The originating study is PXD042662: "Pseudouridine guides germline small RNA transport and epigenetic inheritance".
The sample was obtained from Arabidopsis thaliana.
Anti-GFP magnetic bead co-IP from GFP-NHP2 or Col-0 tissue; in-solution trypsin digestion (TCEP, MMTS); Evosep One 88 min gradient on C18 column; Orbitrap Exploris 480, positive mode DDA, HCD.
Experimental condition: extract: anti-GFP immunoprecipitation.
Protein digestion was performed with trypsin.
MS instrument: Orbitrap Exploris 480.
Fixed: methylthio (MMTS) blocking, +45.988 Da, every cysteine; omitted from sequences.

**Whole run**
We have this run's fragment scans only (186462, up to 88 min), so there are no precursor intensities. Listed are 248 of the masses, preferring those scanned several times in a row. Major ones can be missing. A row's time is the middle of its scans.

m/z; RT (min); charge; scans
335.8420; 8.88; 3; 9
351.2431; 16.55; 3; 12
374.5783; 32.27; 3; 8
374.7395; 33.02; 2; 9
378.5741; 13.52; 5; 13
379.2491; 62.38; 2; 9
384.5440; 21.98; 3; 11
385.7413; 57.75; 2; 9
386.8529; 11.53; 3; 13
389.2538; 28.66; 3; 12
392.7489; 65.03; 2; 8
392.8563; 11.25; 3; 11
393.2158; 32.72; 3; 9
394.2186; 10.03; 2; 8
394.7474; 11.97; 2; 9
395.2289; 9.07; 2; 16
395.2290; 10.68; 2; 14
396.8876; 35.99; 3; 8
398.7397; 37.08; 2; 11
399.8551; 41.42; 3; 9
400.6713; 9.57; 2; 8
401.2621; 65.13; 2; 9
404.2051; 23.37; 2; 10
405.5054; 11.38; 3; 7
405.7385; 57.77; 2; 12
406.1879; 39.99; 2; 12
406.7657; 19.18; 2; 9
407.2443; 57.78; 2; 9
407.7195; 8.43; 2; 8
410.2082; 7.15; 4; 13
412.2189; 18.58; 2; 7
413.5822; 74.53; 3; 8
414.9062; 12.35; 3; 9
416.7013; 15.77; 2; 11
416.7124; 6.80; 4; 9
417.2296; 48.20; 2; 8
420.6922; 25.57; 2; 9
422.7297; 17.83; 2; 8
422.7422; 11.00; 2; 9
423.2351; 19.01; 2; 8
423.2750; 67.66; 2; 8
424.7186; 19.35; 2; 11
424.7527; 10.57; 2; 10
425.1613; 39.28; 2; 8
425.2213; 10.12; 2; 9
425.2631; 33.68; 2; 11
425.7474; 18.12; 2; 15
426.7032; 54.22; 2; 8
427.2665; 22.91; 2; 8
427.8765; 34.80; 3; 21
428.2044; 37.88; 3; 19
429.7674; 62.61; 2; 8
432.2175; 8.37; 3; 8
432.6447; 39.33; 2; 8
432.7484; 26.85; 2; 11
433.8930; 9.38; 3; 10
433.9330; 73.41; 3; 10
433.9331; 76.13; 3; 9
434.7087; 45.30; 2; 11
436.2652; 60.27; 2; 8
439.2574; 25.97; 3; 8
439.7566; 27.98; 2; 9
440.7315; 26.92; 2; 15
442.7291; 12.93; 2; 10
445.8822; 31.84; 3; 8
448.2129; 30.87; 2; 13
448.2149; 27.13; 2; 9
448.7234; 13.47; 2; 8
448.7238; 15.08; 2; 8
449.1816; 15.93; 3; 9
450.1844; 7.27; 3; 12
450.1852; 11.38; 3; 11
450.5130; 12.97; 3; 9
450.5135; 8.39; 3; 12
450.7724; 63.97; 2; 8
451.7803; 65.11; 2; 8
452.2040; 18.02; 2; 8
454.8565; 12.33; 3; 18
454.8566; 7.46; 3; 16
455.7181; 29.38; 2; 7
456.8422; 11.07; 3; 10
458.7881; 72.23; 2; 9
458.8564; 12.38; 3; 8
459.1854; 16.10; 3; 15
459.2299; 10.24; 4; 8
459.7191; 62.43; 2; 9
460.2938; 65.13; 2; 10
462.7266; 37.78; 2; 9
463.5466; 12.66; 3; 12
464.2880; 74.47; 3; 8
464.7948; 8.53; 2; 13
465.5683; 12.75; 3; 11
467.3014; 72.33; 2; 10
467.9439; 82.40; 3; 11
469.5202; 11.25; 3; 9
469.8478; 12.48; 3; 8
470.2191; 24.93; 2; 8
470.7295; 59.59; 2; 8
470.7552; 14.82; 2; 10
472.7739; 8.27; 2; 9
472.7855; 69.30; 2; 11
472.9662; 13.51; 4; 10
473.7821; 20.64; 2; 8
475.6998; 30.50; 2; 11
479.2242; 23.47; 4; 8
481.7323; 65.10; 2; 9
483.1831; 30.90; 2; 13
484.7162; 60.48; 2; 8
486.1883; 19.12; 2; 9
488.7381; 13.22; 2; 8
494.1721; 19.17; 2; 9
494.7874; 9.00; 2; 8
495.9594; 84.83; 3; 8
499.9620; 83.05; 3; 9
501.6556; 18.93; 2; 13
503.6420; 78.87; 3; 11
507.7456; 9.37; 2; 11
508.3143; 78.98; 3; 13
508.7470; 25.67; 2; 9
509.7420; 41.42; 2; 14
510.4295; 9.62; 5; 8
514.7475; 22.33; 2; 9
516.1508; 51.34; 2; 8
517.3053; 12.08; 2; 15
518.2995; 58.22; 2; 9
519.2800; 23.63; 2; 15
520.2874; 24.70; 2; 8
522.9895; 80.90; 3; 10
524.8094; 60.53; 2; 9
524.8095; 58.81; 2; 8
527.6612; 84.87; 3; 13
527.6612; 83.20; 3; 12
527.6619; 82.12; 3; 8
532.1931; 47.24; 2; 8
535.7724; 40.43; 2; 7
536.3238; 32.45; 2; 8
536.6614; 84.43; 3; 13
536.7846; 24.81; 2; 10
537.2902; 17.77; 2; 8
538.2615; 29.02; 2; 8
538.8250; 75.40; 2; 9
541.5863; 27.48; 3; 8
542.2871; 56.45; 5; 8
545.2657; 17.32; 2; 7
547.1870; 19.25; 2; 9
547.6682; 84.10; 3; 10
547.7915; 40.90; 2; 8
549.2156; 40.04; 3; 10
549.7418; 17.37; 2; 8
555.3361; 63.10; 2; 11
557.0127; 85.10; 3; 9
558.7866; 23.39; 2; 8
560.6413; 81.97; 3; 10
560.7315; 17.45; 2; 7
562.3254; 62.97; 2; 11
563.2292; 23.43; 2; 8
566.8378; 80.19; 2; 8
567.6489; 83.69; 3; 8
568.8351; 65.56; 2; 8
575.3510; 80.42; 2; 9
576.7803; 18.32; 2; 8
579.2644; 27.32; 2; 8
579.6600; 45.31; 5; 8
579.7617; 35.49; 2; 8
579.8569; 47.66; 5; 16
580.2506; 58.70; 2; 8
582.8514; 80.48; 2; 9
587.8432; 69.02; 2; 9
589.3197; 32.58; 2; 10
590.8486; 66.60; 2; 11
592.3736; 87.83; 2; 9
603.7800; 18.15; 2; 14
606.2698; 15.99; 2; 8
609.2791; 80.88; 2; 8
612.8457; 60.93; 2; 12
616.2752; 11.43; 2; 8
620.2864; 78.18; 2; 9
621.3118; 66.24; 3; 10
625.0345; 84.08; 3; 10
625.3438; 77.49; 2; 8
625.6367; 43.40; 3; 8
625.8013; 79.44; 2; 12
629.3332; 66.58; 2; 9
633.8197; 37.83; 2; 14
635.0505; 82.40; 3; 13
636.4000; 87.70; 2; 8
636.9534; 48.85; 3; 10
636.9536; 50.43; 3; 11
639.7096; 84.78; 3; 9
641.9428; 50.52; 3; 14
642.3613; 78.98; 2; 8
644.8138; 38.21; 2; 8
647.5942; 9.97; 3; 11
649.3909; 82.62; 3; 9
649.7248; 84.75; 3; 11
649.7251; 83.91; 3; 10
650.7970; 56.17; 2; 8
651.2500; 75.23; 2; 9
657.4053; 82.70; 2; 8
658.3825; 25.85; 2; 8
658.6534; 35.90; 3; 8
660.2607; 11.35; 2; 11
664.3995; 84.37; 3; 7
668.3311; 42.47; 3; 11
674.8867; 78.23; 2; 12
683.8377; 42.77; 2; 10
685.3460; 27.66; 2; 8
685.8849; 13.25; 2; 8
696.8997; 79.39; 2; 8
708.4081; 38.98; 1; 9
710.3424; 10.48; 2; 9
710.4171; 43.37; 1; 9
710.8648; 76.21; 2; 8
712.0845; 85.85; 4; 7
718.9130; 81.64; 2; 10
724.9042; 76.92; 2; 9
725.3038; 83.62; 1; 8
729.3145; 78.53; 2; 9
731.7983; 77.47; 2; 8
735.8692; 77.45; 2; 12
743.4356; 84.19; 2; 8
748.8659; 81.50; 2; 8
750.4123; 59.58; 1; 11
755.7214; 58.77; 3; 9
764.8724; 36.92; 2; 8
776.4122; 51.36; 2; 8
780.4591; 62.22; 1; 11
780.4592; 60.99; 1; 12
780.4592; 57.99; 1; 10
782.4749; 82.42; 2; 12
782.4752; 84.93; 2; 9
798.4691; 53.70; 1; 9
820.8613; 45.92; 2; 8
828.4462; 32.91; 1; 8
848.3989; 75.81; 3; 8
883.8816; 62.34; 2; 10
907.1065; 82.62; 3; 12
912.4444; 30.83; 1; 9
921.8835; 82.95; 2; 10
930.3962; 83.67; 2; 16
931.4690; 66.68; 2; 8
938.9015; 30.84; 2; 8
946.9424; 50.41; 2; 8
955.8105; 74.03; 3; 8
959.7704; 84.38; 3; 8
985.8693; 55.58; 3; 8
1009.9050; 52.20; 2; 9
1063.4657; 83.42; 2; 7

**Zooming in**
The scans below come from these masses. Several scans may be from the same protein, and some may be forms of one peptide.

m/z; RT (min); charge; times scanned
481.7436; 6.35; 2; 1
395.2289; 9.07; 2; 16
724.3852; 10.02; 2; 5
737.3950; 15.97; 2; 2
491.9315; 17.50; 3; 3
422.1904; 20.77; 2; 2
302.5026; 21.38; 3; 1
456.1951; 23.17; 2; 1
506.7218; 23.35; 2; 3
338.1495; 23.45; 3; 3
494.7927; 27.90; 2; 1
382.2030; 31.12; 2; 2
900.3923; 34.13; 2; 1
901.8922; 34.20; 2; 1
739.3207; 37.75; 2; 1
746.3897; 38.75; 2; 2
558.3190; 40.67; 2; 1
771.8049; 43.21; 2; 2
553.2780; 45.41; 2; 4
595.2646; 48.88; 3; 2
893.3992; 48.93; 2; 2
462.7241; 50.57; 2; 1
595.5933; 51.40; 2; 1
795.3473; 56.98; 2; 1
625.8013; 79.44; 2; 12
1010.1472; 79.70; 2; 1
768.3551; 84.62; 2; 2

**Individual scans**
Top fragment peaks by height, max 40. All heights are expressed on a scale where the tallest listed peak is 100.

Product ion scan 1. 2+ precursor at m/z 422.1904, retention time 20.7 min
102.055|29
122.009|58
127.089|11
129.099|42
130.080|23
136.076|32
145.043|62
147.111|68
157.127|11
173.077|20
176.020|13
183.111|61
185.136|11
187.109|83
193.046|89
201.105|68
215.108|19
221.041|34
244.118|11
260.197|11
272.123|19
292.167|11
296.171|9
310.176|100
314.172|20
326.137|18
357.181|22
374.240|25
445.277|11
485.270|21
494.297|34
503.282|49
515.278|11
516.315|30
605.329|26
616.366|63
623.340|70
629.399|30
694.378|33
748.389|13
Peaks accounted for: 147.111 = y1 +K, 310.176 = y2 +Y, 494.297 = y4 +AI, 623.340 = y5 +E, 694.378 = y6 +A, 221.041 = b2 +CA, 292.167 = y2-H2O, 605.329 = y5-H2O, 122.009 = a1, 193.046 = a2, 272.123 = int AEA, 314.172 = int EAI, 102.055 = imm(E), 136.076 = imm(Y)
Sequence: CAEAIYK
Chance of being right: 0.98

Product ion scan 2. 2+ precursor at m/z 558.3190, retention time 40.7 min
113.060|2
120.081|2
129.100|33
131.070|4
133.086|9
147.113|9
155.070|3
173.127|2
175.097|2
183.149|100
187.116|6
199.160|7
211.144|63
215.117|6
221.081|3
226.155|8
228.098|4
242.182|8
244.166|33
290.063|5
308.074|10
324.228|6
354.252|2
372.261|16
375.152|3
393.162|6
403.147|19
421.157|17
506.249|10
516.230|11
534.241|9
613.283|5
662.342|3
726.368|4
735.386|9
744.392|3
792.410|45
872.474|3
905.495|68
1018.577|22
Peaks accounted for: 147.113 = y1 +K, 244.166 = y2 +P, 372.261 = y3 +K, 735.386 = y6 +CTI, 792.410 = y7 +G, 905.495 = y8 +L, 1018.577 = y9 +L, 211.144 = b2 +PL, 324.228 = b3 +L, 872.474 = b8, 226.155 = y2-H2O, 354.252 = y3-H2O, 613.283 = b6-H2O, 726.368 = b7-H2O, 183.149 = a2, 290.063 = int GCT-H2O, 308.074 = int GCT, 421.157 = int LGCT
Sequence: PLLGCTIKPK
Chance of being right: 0.99

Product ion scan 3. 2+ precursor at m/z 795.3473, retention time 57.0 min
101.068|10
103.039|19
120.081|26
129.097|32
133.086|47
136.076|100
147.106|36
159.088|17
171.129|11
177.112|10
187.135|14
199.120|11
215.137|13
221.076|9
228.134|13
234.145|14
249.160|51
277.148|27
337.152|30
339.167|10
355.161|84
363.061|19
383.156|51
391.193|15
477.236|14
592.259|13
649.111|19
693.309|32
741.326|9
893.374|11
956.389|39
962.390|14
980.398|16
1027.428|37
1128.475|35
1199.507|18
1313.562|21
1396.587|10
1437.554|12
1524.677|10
Peaks accounted for: 956.389 = y8, 1027.428 = y9 +A, 1128.475 = y10 +T, 1199.507 = y11 +A, 1313.562 = y12 +N, 391.193 = b3 +YLN, 249.160 = a2, 136.076 = imm(Y)
Sequence: YLNATAGTCEEMIK
Chance of being right: 0.40
Could also be: YLNATAGTCEEMLK 0.40
Mass alone cannot separate the I and L versions.

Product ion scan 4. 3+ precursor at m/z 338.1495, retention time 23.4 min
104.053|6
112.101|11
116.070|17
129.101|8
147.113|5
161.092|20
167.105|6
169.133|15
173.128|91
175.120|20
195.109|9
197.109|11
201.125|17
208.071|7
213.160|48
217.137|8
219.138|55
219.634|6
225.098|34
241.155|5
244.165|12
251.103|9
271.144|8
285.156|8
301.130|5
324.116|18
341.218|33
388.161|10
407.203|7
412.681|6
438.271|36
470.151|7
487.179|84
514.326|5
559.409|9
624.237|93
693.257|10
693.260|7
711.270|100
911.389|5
Peaks accounted for: 175.120 = y1 +R, 324.116 = y2 +C, 487.179 = y3 +Y, 624.237 = y4 +H, 711.270 = y5 +S, 412.681 = y6++ +L, 911.389 = y7 +S, 470.151 = y3-NH3, 693.260 = y5-H2O, 161.092 = a2, 173.128 = int SL-CO, 201.125 = int SL, 225.098 = int SH, 301.130 = int HY, 388.161 = int SHY
Sequence: TSLSHYCR
Chance of being right: 0.99

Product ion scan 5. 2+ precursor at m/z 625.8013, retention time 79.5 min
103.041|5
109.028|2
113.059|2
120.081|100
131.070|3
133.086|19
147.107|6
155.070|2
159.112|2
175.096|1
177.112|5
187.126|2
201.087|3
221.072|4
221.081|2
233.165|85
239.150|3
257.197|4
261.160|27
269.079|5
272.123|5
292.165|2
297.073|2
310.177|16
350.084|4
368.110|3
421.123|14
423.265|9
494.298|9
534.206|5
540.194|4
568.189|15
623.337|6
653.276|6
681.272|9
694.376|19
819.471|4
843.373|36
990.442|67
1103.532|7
Against scan 1, this peptide measures about 407.22 Da heavier. Shared peaks include scan 1's y2, y4, y5 and y6.
Peaks accounted for: 310.177 = y2 +YK, 423.265 = y3 +I, 494.298 = y4 +A, 623.337 = y5 +E, 694.376 = y6 +A, 843.373 = y7 +C, 990.442 = y8 +F, 1103.532 = y9 +L, 261.160 = b2 +FL, 292.165 = y2-H2O, 233.165 = a2, 201.087 = int AE, 269.079 = int FC-CO, 272.123 = int AEA, 297.073 = int FC, 350.084 = int CAE, 368.110 = int FCA, 421.123 = int CAEA, 120.081 = imm(F)
Sequence: FLFCAEAIYK
Chance of being right: 0.99

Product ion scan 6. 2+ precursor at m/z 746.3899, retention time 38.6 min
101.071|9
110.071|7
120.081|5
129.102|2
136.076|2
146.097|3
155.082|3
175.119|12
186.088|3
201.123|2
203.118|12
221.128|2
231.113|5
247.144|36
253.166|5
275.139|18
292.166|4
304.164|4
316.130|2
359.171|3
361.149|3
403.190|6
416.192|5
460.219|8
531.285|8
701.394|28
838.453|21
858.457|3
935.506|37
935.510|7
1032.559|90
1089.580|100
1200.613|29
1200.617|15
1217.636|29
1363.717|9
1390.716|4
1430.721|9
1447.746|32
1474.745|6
Peaks accounted for: 175.119 = y1 +R, 304.164 = y2 +E, 531.285 = y4 +QV, 701.394 = y6 +GI, 838.453 = y7 +H, 935.506 = y8 +P, 1032.559 = y9 +P, 1089.580 = y10 +G, 1217.636 = y11 +Q, 275.139 = b2 +[Delta:H(2)C(2)]-TF, 460.219 = b4 +QG, 1200.613 = y11-NH3, 416.192 = b8-NH3++, 247.144 = a2, 155.082 = int GP, 186.088 = int QG, 101.071 = imm(Q), 110.071 = imm(H), 120.081 = imm(F)
Sequence: [Delta:H(2)C(2)]-TFQGPPHGIQVER
Chance of being right: 0.75

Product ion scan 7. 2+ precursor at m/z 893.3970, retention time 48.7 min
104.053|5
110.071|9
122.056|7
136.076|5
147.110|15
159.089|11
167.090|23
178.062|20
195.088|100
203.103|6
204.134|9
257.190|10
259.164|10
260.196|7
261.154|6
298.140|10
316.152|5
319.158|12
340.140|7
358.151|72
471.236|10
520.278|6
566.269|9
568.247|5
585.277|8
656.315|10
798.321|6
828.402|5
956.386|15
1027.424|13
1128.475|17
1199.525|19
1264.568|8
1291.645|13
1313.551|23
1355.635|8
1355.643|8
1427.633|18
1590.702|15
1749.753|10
Peaks accounted for: 260.196 = y2 +IK, 520.278 = y4 +EM, 798.321 = y6 +CE, 956.386 = y8 +GT, 1027.424 = y9 +A, 1128.475 = y10 +T, 1199.525 = y11 +A, 1313.551 = y12 +N, 195.088 = b2 +GH, 358.151 = b3 +Y, 471.236 = b4 +L, 585.277 = b5 +N, 656.315 = b6 +A, 828.402 = b8 +TA, 340.140 = b3-H2O, 167.090 = a2, 104.053 = imm(M), 110.071 = imm(H), 136.076 = imm(Y)
Sequence: GHYLNATAGTCEEMIK selected as M+2
Chance of being right: 0.50
Could also be: GHYLNATAGTCEEMLK selected as M+2 0.50
Mass alone cannot separate the I and L versions.

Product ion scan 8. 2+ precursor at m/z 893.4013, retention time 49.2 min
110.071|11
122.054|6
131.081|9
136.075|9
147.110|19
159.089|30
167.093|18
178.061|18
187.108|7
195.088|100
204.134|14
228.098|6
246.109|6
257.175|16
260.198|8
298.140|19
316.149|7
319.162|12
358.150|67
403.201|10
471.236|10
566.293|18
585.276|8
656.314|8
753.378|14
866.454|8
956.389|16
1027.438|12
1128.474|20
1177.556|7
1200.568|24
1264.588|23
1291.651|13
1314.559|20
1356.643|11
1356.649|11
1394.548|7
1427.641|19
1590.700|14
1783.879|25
Peaks accounted for: 147.110 = y1 +K, 260.198 = y2 +I, 956.389 = y8, 1027.438 = y9 +A, 1128.474 = y10 +T, 195.088 = b2 +GH, 358.150 = b3 +Y, 471.236 = b4 +L, 585.276 = b5 +N, 656.314 = b6 +A, 167.093 = a2, 110.071 = imm(H), 136.075 = imm(Y)
Sequence: GHYLNATAGTCEEMIK selected as M+2
Chance of being right: 0.50
Could also be: GHYLNATAGTCEEMLK selected as M+2 0.50
Mass alone cannot separate the I and L versions.

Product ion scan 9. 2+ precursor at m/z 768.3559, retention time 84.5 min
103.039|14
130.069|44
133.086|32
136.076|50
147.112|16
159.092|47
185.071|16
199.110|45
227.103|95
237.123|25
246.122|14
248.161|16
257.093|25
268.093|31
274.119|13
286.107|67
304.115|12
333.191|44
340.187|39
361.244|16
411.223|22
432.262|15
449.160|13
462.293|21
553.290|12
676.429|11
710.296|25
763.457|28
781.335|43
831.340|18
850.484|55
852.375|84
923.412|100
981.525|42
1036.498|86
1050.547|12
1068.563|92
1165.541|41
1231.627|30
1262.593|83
Peaks accounted for: 147.112 = y1 +K, 333.191 = y2 +W, 432.262 = y3 +V, 710.296 = y5 +CE, 781.335 = y6 +A, 852.375 = y7 +A, 923.412 = y8 +A, 1036.498 = y9 +L, 1165.541 = y10 +E, 1262.593 = y11 +P, 274.119 = b2 +WS, 246.122 = a2, 199.110 = int PE-CO, 227.103 = int PE, 340.187 = int PEL, 411.223 = int PELA, 159.092 = imm(W)
Sequence: WSPELAAACEVWK
Chance of being right: 0.99
Likely co-fragmented peptide: DSTYSMSSTLTLTK, charge 2, m/z 767.87; its peaks: 248.161 = y2, 304.115 = b3, 361.244 = y3, 462.293 = y4, 763.457 = y7, 850.484 = y8, 981.525 = y9, 1068.563 = y10, 1231.627 = y11

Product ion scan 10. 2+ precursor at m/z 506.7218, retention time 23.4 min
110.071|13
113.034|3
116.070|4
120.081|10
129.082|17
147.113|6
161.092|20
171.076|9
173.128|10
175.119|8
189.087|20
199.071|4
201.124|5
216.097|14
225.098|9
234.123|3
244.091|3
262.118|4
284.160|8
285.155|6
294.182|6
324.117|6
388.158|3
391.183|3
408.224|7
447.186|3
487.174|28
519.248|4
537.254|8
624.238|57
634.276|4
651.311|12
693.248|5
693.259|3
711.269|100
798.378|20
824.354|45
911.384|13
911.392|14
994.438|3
Same neutral mass as scan 4, in a different charge state and at about the same time. The peaks in common include scan 4's y1, y2, y3, y4, y5 and y7.
Peaks accounted for: 175.119 = y1 +R, 324.117 = y2 +C, 487.174 = y3 +Y, 624.238 = y4 +H, 711.269 = y5 +S, 824.354 = y6 +L, 911.384 = y7 +S, 189.087 = b2 +TS, 693.259 = y5-H2O, 447.186 = y7-H2O++, 171.076 = b2-H2O, 284.160 = b3-H2O, 161.092 = a2, 173.128 = int SL-CO, 201.124 = int SL, 225.098 = int SH, 388.158 = int SHY, 110.071 = imm(H)
Sequence: TSLSHYCR
Chance of being right: 0.99

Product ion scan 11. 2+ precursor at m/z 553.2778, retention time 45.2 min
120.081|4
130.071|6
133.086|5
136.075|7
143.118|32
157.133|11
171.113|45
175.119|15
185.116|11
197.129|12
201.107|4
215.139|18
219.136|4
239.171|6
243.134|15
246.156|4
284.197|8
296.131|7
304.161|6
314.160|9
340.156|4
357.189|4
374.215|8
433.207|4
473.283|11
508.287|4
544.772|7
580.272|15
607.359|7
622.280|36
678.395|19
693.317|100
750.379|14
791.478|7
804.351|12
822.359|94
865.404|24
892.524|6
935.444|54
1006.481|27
Peaks accounted for: 175.119 = y1 +R, 246.156 = y2 +A, 374.215 = y3 +Q, 473.283 = y4 +V, 622.280 = y5 +C, 693.317 = y6 +A, 822.359 = y7 +E, 935.444 = y8 +L, 1006.481 = y9 +A, 171.113 = b2 +VA, 284.197 = b3 +L, 357.189 = y3-NH3, 804.351 = y7-H2O, 143.118 = a2, 215.139 = int LE-CO, 243.134 = int LE
Sequence: VALEACVQAR
Chance of being right: 0.99

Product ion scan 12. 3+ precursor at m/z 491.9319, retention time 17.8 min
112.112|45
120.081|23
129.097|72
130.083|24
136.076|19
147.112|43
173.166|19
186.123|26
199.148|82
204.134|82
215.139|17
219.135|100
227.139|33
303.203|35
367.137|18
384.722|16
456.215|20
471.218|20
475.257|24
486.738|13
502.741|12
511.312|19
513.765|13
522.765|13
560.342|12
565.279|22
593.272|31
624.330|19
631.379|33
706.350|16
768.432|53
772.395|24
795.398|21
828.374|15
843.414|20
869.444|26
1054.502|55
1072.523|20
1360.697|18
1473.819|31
Peaks accounted for: 147.112 = y1 +K, 204.134 = y2 +G, 303.203 = y3 +V, 560.342 = y6 +GTV, 631.379 = y7 +A, 768.432 = y8 +H, 384.722 = y8++, 624.330 = y13++, 227.139 = b2 +[Delta:H(2)C(2)]-LS, 456.215 = b5 +GGD, 593.272 = b6 +H, 706.350 = b7 +I, 843.414 = b8 +H, 1072.523 = b11 +AGT, 186.123 = y2-H2O, 1054.502 = b11-H2O, 112.112 = a1, 199.148 = a2, 367.137 = int GGDH
Sequence: [Delta:H(2)C(2)]-LSGGDHIHAGTVVGK
Chance of being right: 0.90

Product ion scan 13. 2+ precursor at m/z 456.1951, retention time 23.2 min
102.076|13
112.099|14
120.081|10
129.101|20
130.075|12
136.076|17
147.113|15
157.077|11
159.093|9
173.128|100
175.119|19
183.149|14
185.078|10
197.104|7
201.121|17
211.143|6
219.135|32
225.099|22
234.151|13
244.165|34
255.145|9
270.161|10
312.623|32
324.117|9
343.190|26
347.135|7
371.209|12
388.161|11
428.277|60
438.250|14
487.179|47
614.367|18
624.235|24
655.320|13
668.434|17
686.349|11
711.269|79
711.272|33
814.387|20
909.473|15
Compared with scan 4, the neutral mass is about 101.05 Da lighter. The peaks in common include scan 4's y1, y2, y3, y4 and y5.
Peaks accounted for: 175.119 = y1 +R, 324.117 = y2 +C, 487.179 = y3 +Y, 624.235 = y4 +H, 312.623 = y4++, 711.269 = y5 +S, 201.121 = b2 +SL, 347.135 = y5-H2O++, 173.128 = a2, 197.104 = int SH-CO, 225.099 = int SH, 388.161 = int SHY, 136.076 = imm(Y)
Sequence: SLSHYCR
Chance of being right: 0.99

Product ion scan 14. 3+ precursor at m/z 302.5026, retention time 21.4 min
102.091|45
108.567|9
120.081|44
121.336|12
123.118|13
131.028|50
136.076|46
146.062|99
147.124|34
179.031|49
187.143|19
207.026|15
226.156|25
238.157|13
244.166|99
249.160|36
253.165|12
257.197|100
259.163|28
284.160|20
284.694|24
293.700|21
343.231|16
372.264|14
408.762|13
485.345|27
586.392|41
Peaks accounted for: 244.166 = y2 +PK, 372.264 = y3 +K, 485.345 = y4 +I, 586.392 = y5 +T, 293.700 = y5++, 226.156 = y2-H2O, 284.694 = y5-H2O++
Sequence: LGCTIKPK
Chance of being right: 0.99

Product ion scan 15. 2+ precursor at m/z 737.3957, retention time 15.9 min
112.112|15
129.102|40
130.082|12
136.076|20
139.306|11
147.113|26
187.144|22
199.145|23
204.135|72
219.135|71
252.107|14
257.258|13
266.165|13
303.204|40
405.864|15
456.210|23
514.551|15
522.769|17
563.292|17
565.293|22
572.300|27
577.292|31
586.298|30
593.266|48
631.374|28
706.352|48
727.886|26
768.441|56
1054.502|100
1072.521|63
Same neutral mass as scan 12, in a different charge state, but 2 min earlier. The peaks in common include that scan's b6, b7, b11, y1, y2, y3, y7 and y8.
Peaks accounted for: 147.113 = y1 +K, 204.135 = y2 +G, 303.204 = y3 +V, 631.374 = y7, 768.441 = y8 +H, 456.210 = b5, 593.266 = b6 +H, 706.352 = b7 +I, 1072.521 = b11, 586.298 = b12++ +V, 129.102 = y1-H2O, 1054.502 = b11-H2O, 577.292 = b12-H2O++, 112.112 = a1, 199.145 = a2
Sequence: [Delta:H(2)C(2)]-LSGGDHIHAGTVVGK
Chance of being right: 0.90

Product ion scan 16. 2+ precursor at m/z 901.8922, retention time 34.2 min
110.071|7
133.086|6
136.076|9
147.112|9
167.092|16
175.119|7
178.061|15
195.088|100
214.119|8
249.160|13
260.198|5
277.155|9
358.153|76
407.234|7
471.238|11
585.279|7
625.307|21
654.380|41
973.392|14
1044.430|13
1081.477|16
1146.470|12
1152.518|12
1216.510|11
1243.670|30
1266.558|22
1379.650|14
Peaks accounted for: 147.112 = y1 +K, 260.198 = y2 +I, 407.234 = y3 +M[Oxidation], 195.088 = b2 +GH, 358.153 = b3 +Y, 471.238 = b4 +L, 585.279 = b5 +N, 167.092 = a2, 249.160 = int YL-CO, 277.155 = int YL, 110.071 = imm(H), 136.076 = imm(Y)
Sequence: GHYLNATAGTCEEM[Oxidation]IK selected as M+3
Chance of being right: 0.45
Could also be: GHYLNATAGTCEEM[Oxidation]LK selected as M+3 0.45
Mass alone cannot separate the I and L versions.

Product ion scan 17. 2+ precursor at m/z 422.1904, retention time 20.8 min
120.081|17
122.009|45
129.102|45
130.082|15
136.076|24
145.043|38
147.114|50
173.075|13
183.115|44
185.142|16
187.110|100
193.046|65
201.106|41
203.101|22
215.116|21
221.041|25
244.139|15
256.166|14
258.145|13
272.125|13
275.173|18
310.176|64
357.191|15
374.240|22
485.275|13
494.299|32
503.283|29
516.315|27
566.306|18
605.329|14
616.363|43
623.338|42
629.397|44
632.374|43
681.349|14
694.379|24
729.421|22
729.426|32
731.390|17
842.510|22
Same precursor as scan 1 and at about the same time. Recurring here: that scan's b2, y1, y2, y4, y5 and y6.
Peaks accounted for: 147.114 = y1 +K, 310.176 = y2 +Y, 494.299 = y4 +AI, 623.338 = y5 +E, 694.379 = y6 +A, 221.041 = b2 +CA, 129.102 = y1-H2O, 605.329 = y5-H2O, 122.009 = a1, 193.046 = a2, 272.125 = int AEA, 136.076 = imm(Y)
Sequence: CAEAIYK
Chance of being right: 0.98

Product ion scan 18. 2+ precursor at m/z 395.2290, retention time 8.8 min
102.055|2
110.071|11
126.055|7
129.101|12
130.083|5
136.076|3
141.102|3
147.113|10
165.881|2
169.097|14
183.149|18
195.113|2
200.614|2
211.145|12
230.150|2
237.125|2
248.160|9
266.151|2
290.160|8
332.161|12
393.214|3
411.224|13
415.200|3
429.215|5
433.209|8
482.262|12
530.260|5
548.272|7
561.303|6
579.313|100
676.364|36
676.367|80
Peaks accounted for: 147.113 = y1 +K, 248.160 = y2 +T, 411.224 = y3 +Y, 482.262 = y4 +A, 579.313 = y5 +P, 290.160 = y5++, 676.367 = y6 +P, 211.145 = b2 +IP, 129.101 = y1-H2O, 230.150 = y2-H2O, 393.214 = y3-H2O, 561.303 = y5-H2O, 183.149 = a2, 141.102 = int PA-CO, 169.097 = int PA, 195.113 = int PP, 266.151 = int PPA, 332.161 = int PAY, 429.215 = int PPAY, 433.209 = int PAYT, 530.260 = int PPAYT, 136.076 = imm(Y)
Sequence: IPPAYTK
Chance of being right: 0.99

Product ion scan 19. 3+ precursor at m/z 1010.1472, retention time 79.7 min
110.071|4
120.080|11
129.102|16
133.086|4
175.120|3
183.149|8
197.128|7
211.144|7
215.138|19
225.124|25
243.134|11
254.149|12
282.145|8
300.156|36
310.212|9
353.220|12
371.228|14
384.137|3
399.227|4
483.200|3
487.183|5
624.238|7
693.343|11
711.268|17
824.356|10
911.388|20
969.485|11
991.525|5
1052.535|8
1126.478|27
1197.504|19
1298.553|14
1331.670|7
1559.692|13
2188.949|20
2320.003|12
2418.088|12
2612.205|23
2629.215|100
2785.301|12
Peaks accounted for: 175.120 = y1 +R, 487.183 = y3 +YC, 624.238 = y4 +H, 711.268 = y5 +S, 824.356 = y6 +L, 911.388 = y7 +S, 1126.478 = y9 +NT, 1197.504 = y10 +A, 1298.553 = y11 +T, 1559.692 = y14 +GGF, 2188.949 = y19, 2320.003 = y20 +M, 2629.215 = y23 +PIV, 2785.301 = y25 +GV, 243.134 = b2 +EL, 300.156 = b3 +G, 399.227 = b4 +V, 2612.205 = y23-NH3, 225.124 = b2-H2O, 282.145 = b3-H2O, 215.138 = a2, 371.228 = a4, 183.149 = int PI-CO, 197.128 = int VP, 211.144 = int PI, 254.149 = int GVP, 310.212 = int VPI, 384.137 = int MHD, 483.200 = int VMHD, 693.343 = int PIVMHD, 110.071 = imm(H), 120.080 = imm(F)
Sequence: ELGVPIVMHDYLTGGFTANTSLSHYCR selected as M+1
Chance of being right: 0.99

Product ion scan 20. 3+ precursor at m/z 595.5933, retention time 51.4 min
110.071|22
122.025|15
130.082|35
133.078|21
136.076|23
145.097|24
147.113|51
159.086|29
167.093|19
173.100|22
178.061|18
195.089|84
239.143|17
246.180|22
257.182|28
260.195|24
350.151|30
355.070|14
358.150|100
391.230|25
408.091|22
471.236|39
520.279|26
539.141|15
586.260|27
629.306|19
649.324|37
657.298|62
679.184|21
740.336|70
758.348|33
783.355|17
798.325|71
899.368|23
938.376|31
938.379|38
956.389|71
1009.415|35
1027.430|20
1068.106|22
Peaks accounted for: 147.113 = y1 +K, 260.195 = y2 +I, 520.279 = y4 +EM, 649.324 = y5 +E, 798.325 = y6 +C, 899.368 = y7 +T, 956.389 = y8 +G, 1027.430 = y9 +A, 195.089 = b2 +GH, 358.150 = b3 +Y, 471.236 = b4 +L, 586.260 = b5 +N[Deamidated], 657.298 = b6 +A, 758.348 = b7 +T, 938.379 = y8-H2O, 1009.415 = y9-H2O, 740.336 = b7-H2O, 167.093 = a2, 629.306 = a6, 408.091 = int CEE, 110.071 = imm(H), 136.076 = imm(Y)
Sequence: GHYLN[Deamidated]ATAGTCEEMIK
Chance of being right: 0.50
Could also be: GHYLN[Deamidated]ATAGTCEEMLK 0.50
Mass alone cannot separate the I and L versions.

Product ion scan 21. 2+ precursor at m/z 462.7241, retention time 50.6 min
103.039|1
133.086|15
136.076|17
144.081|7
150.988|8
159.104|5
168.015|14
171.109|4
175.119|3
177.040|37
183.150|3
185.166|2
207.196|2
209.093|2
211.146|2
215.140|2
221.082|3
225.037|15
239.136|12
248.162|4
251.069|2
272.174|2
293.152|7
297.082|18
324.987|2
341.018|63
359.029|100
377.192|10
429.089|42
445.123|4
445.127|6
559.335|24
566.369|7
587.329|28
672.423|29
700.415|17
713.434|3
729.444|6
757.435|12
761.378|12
Peaks accounted for: 168.015 = y1 +C, 225.037 = y2 +G, 761.378 = y7, 377.192 = b3 +YGR, 587.329 = b5 +PL, 700.415 = b6 +L, 757.435 = b7 +G, 559.335 = a5, 672.423 = a6, 729.444 = a7, 136.076 = imm(Y)
Sequence: YGRPLLGC
Chance of being right: 0.99

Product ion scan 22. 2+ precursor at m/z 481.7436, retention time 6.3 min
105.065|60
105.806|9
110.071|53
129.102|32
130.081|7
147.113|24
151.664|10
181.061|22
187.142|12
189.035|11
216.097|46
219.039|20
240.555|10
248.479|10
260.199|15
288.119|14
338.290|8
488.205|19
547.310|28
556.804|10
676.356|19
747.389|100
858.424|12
Peaks accounted for: 147.113 = y1 +K, 260.199 = y2 +I, 547.310 = y5 +TGE, 676.356 = y6 +E, 747.389 = y7 +A, 216.097 = b2 +SQ, 129.102 = y1-H2O, 858.424 = y8-NH3, 288.119 = int ETG
Sequence: SQAETGEIK
Chance of being right: 0.95

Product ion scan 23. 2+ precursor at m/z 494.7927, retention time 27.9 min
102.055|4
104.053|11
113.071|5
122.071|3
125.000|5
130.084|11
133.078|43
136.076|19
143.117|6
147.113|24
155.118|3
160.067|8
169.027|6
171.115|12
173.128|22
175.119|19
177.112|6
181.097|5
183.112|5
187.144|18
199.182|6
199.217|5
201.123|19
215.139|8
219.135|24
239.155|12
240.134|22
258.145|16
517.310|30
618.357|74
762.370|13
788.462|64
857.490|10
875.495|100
Peaks accounted for: 175.119 = y1 +R, 517.310 = y5, 618.357 = y6 +T, 788.462 = y8 +GL, 875.495 = y9 +S, 201.123 = b2 +IS, 258.145 = b3 +G, 857.490 = y9-H2O, 183.112 = b2-H2O, 240.134 = b3-H2O, 173.128 = a2, 143.117 = int GL-CO, 171.115 = int GL, 187.144 = int LT-CO, 215.139 = int LT
Sequence: ISGLTAVATR
Chance of being right: 0.95

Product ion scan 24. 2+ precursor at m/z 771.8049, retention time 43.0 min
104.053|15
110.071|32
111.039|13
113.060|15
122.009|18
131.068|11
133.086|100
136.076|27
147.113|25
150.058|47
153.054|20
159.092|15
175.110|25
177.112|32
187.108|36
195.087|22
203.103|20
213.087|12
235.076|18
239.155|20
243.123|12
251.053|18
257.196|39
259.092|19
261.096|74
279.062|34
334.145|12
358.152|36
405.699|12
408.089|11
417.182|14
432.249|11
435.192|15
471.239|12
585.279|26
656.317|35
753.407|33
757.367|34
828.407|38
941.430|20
Peaks accounted for: 150.058 = y1 +M, 195.087 = b2 +GH, 358.152 = b3 +Y, 471.239 = b4 +L, 585.279 = b5 +N, 656.317 = b6 +A, 757.367 = b7 +T, 828.407 = b8 +A, 405.699 = b8-H2O++, 408.089 = int CEE, 104.053 = imm(M), 110.071 = imm(H), 136.076 = imm(Y)
Sequence: GHYLNATAGTCEEM
Chance of being right: 0.99

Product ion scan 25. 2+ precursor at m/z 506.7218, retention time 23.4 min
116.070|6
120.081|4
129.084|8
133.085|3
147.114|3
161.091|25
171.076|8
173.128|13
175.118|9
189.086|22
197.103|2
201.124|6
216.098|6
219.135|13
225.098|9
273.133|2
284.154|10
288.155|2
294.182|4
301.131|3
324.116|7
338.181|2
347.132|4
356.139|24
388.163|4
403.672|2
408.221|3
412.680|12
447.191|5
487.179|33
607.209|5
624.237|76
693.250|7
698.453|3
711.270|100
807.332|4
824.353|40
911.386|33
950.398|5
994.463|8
The same precursor as scan 10 and at about the same time. Shared peaks include that scan's b2, y1, y2, y3, y4, y5, y6 and y7.
Peaks accounted for: 175.118 = y1 +R, 324.116 = y2 +C, 487.179 = y3 +Y, 624.237 = y4 +H, 711.270 = y5 +S, 356.139 = y5++, 824.353 = y6 +L, 412.680 = y6++, 911.386 = y7 +S, 189.086 = b2 +TS, 607.209 = y4-NH3, 347.132 = y5-H2O++, 807.332 = y6-NH3, 403.672 = y6-H2O++, 447.191 = y7-H2O++, 171.076 = b2-H2O, 161.091 = a2, 173.128 = int SL-CO, 197.103 = int SH-CO, 201.124 = int SL, 225.098 = int SH, 273.133 = int HY-CO, 288.155 = int SLS, 301.131 = int HY, 338.181 = int LSH, 388.163 = int SHY
Sequence: TSLSHYCR
Chance of being right: 0.99

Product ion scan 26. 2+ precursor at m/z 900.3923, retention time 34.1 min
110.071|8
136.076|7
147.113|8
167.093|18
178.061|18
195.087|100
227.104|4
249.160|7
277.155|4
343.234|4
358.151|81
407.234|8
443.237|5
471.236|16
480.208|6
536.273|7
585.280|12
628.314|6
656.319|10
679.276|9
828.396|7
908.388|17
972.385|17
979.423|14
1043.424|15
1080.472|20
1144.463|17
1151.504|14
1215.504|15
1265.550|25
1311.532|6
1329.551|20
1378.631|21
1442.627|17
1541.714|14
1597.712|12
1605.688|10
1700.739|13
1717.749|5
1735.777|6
Peaks accounted for: 147.113 = y1 +K, 407.234 = y3 +M[Oxidation]I, 536.273 = y4 +E, 972.385 = y8, 1043.424 = y9 +A, 1144.463 = y10 +T, 1215.504 = y11 +A, 1329.551 = y12 +N, 1442.627 = y13 +L, 1605.688 = y14 +Y, 195.087 = b2 +GH, 358.151 = b3 +Y, 471.236 = b4 +L, 585.280 = b5 +N, 656.319 = b6 +A, 828.396 = b8 +TA, 343.234 = y3-CH4SO, 908.388 = y8-CH4SO, 979.423 = y9-CH4SO, 1080.472 = y10-CH4SO, 1151.504 = y11-CH4SO, 1265.550 = y12-CH4SO, 1311.532 = y12-H2O, 1378.631 = y13-CH4SO, 167.093 = a2, 443.237 = a4, 249.160 = int YL-CO, 277.155 = int YL, 110.071 = imm(H), 136.076 = imm(Y)
Sequence: GHYLNATAGTCEEM[Oxidation]IK
Chance of being right: 0.50
Could also be: GHYLNATAGTCEEM[Oxidation]LK 0.50
Mass alone cannot separate the I and L versions.

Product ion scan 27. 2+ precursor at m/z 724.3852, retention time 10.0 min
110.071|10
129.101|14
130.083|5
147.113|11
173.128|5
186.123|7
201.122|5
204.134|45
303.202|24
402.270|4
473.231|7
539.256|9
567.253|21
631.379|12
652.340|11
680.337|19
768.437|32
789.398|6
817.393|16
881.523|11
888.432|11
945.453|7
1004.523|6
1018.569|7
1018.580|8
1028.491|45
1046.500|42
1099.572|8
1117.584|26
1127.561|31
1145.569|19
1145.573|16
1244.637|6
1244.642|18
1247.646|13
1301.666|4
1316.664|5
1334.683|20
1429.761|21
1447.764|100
Relative to scan 12, the neutral mass is about 26.02 Da lighter. Recurring here: that scan's y1, y2, y3, y7 and y8. Shifted by that mass: scan 12's b2 to 201.122, b6 to 567.253, b7 to 680.337, b8 to 817.393, b11 to 1046.500.
Peaks accounted for: 147.113 = y1 +K, 204.134 = y2 +G, 303.202 = y3 +V, 402.270 = y4 +V, 631.379 = y7 +AGT, 768.437 = y8 +H, 881.523 = y9 +I, 1018.580 = y10 +H, 1247.646 = y13 +GGD, 1334.683 = y14 +S, 201.122 = b2 +LS, 567.253 = b6, 680.337 = b7 +I, 817.393 = b8 +H, 888.432 = b9 +A, 945.453 = b10 +G, 473.231 = b10++, 1046.500 = b11 +T, 1145.569 = b12 +V, 1244.637 = b13 +V, 1301.666 = b14 +G, 129.101 = y1-H2O, 186.123 = y2-H2O, 1316.664 = y14-H2O, 1028.491 = b11-H2O, 1127.561 = b12-H2O, 173.128 = a2, 539.256 = a6, 652.340 = a7, 789.398 = a8, 1447.764 = p, 110.071 = imm(H)
Sequence: LSGGDHIHAGTVVGK
Chance of being right: 0.99

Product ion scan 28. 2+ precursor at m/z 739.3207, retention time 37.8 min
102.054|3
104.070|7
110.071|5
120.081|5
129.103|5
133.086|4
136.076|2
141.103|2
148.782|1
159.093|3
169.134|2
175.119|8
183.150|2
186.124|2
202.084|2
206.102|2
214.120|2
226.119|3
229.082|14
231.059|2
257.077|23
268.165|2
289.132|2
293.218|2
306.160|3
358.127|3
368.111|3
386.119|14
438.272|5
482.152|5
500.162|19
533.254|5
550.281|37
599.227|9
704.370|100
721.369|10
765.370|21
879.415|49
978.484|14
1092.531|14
Peaks accounted for: 175.119 = y1 +R, 306.160 = y2 +M, 550.281 = y4 +PF, 765.370 = y6 +SQ, 879.415 = y7 +N, 978.484 = y8 +V, 1092.531 = y9 +N, 257.077 = b2 +[Delta:H(2)C(2)]-DD, 386.119 = b3 +E, 500.162 = b4 +N, 599.227 = b5 +V, 289.132 = y2-NH3, 533.254 = y4-NH3, 368.111 = b3-H2O, 482.152 = b4-H2O, 229.082 = a2, 358.127 = a3, 186.124 = int NV-CO, 202.084 = int NS, 214.120 = int NV, 226.119 = int QP, 102.054 = imm(E), 120.081 = imm(F)
Sequence: [Delta:H(2)C(2)]-DDENVNSQPFMR
Chance of being right: 0.85

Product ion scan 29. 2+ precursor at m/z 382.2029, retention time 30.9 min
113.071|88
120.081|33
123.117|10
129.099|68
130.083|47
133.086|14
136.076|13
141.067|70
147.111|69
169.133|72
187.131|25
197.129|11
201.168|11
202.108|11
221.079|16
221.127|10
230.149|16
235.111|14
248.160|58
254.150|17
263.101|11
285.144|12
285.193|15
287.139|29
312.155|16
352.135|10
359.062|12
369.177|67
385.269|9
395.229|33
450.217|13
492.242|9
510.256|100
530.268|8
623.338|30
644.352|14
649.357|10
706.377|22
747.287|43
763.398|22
Peaks accounted for: 147.111 = y1 +K, 248.160 = y2 +T, 395.229 = y3 +F, 510.256 = y4 +D, 623.338 = y5 +L, 141.067 = b2 +[Delta:H(2)C(2)]-GG, 254.150 = b3 +L, 369.177 = b4 +D, 230.149 = y2-H2O, 492.242 = y4-H2O, 113.071 = a2, 763.398 = p, 263.101 = int DF, 120.081 = imm(F)
Sequence: [Delta:H(2)C(2)]-GGLDFTK
Chance of being right: 0.85

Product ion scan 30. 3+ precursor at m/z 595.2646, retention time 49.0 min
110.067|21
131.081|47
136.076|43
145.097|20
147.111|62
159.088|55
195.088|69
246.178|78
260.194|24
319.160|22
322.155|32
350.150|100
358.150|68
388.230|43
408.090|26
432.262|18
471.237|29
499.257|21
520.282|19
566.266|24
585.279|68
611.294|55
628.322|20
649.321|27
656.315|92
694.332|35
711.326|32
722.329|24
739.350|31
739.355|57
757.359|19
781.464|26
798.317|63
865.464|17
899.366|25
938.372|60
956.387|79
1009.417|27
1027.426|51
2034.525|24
Peaks accounted for: 147.111 = y1 +K, 260.194 = y2 +I, 520.282 = y4 +EM, 649.321 = y5 +E, 798.317 = y6 +C, 899.366 = y7 +T, 956.387 = y8 +G, 1027.426 = y9 +A, 195.088 = b2 +GH, 358.150 = b3 +Y, 471.237 = b4 +L, 585.279 = b5 +N, 656.315 = b6 +A, 757.359 = b7 +T, 938.372 = y8-H2O, 1009.417 = y9-H2O, 739.350 = b7-H2O, 628.322 = a6, 408.090 = int CEE, 136.076 = imm(Y)
Sequence: GHYLNATAGTCEEMIK
Chance of being right: 0.50
Could also be: GHYLNATAGTCEEMLK 0.50
Mass alone cannot separate the I and L versions.

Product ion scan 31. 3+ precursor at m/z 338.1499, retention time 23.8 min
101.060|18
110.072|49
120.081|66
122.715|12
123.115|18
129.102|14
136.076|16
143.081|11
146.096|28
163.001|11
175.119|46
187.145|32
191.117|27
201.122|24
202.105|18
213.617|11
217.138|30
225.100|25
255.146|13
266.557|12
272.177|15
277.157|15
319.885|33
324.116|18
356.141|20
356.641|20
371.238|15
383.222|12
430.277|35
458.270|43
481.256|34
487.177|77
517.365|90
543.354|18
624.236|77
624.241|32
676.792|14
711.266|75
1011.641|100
Same neutral mass as scan 10, at another charge and at about the same time. The peaks in common include scan 10's y1, y2, y3, y4 and y5.
Peaks accounted for: 175.119 = y1 +R, 324.116 = y2 +C, 487.177 = y3 +Y, 624.236 = y4 +H, 711.266 = y5 +S, 356.141 = y5++, 110.072 = imm(H), 136.076 = imm(Y)
Sequence: TSLSHYCR
Chance of being right: 0.99

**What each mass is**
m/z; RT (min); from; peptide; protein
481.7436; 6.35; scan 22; SQAETGEIK; rbcL
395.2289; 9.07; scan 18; IPPAYTK; rbcL
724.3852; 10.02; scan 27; LSGGDHIHAGTVVGK; rbcL
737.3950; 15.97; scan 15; [Delta:H(2)C(2)]-LSGGDHIHAGTVVGK; rbcL
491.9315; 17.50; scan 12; [Delta:H(2)C(2)]-LSGGDHIHAGTVVGK; rbcL
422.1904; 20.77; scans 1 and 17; CAEAIYK; rbcL
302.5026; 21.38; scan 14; LGCTIKPK; rbcL
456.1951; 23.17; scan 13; SLSHYCR; rbcL
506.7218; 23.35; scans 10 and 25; TSLSHYCR; rbcL
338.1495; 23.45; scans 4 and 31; TSLSHYCR; rbcL
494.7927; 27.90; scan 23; ISGLTAVATR; AGO1
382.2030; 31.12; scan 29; [Delta:H(2)C(2)]-GGLDFTK; rbcL
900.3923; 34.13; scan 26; GHYLNATAGTCEEM[Oxidation]IK (I or L uncertain); rbcL (or a close relative)
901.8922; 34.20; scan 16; GHYLNATAGTCEEM[Oxidation]IK selected as M+3 (I or L uncertain); rbcL (or a close relative)
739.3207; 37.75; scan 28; [Delta:H(2)C(2)]-DDENVNSQPFMR; rbcL (or a close relative)
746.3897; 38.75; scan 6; [Delta:H(2)C(2)]-TFQGPPHGIQVER (uncertain); rbcL, if the peptide is right
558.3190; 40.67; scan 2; PLLGCTIKPK; rbcL
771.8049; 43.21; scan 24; GHYLNATAGTCEEM; rbcL (or a close relative)
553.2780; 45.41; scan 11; VALEACVQAR; rbcL
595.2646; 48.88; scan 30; GHYLNATAGTCEEMIK (I or L uncertain); rbcL (or a close relative)
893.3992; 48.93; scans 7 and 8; GHYLNATAGTCEEMIK selected as M+2 (I or L uncertain); rbcL (or a close relative)
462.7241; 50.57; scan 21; YGRPLLGC; rbcL
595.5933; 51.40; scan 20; GHYLN[Deamidated]ATAGTCEEMIK (I or L uncertain); rbcL (or a close relative)
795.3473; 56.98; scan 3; YLNATAGTCEEMIK (only a guess); rbcL (or a close relative), if the peptide is right
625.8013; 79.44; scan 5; FLFCAEAIYK; rbcL
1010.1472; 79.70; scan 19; ELGVPIVMHDYLTGGFTANTSLSHYCR selected as M+1; rbcL
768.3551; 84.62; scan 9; WSPELAAACEVWK; rbcL

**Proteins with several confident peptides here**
- Scans 1, 2, 4, 5, 7, 8, 9, 10, 11, 12, 13, 14, 15, 16, 17, 18, 19, 20, 21, 22, 24, 25, 26, 27, 28, 29, 30 and 31: 17 peptides of Ribulose bisphosphate carboxylase large chain (rbcL, O03042). These scans cover residues 140-146, 165-177, 195-213, 218-252, 259-285, 320-334, 422-431 and 451-463 of its 479 residues. 3 of the peptides could also come from a close relative. Scans 3 and 6 may belong here too.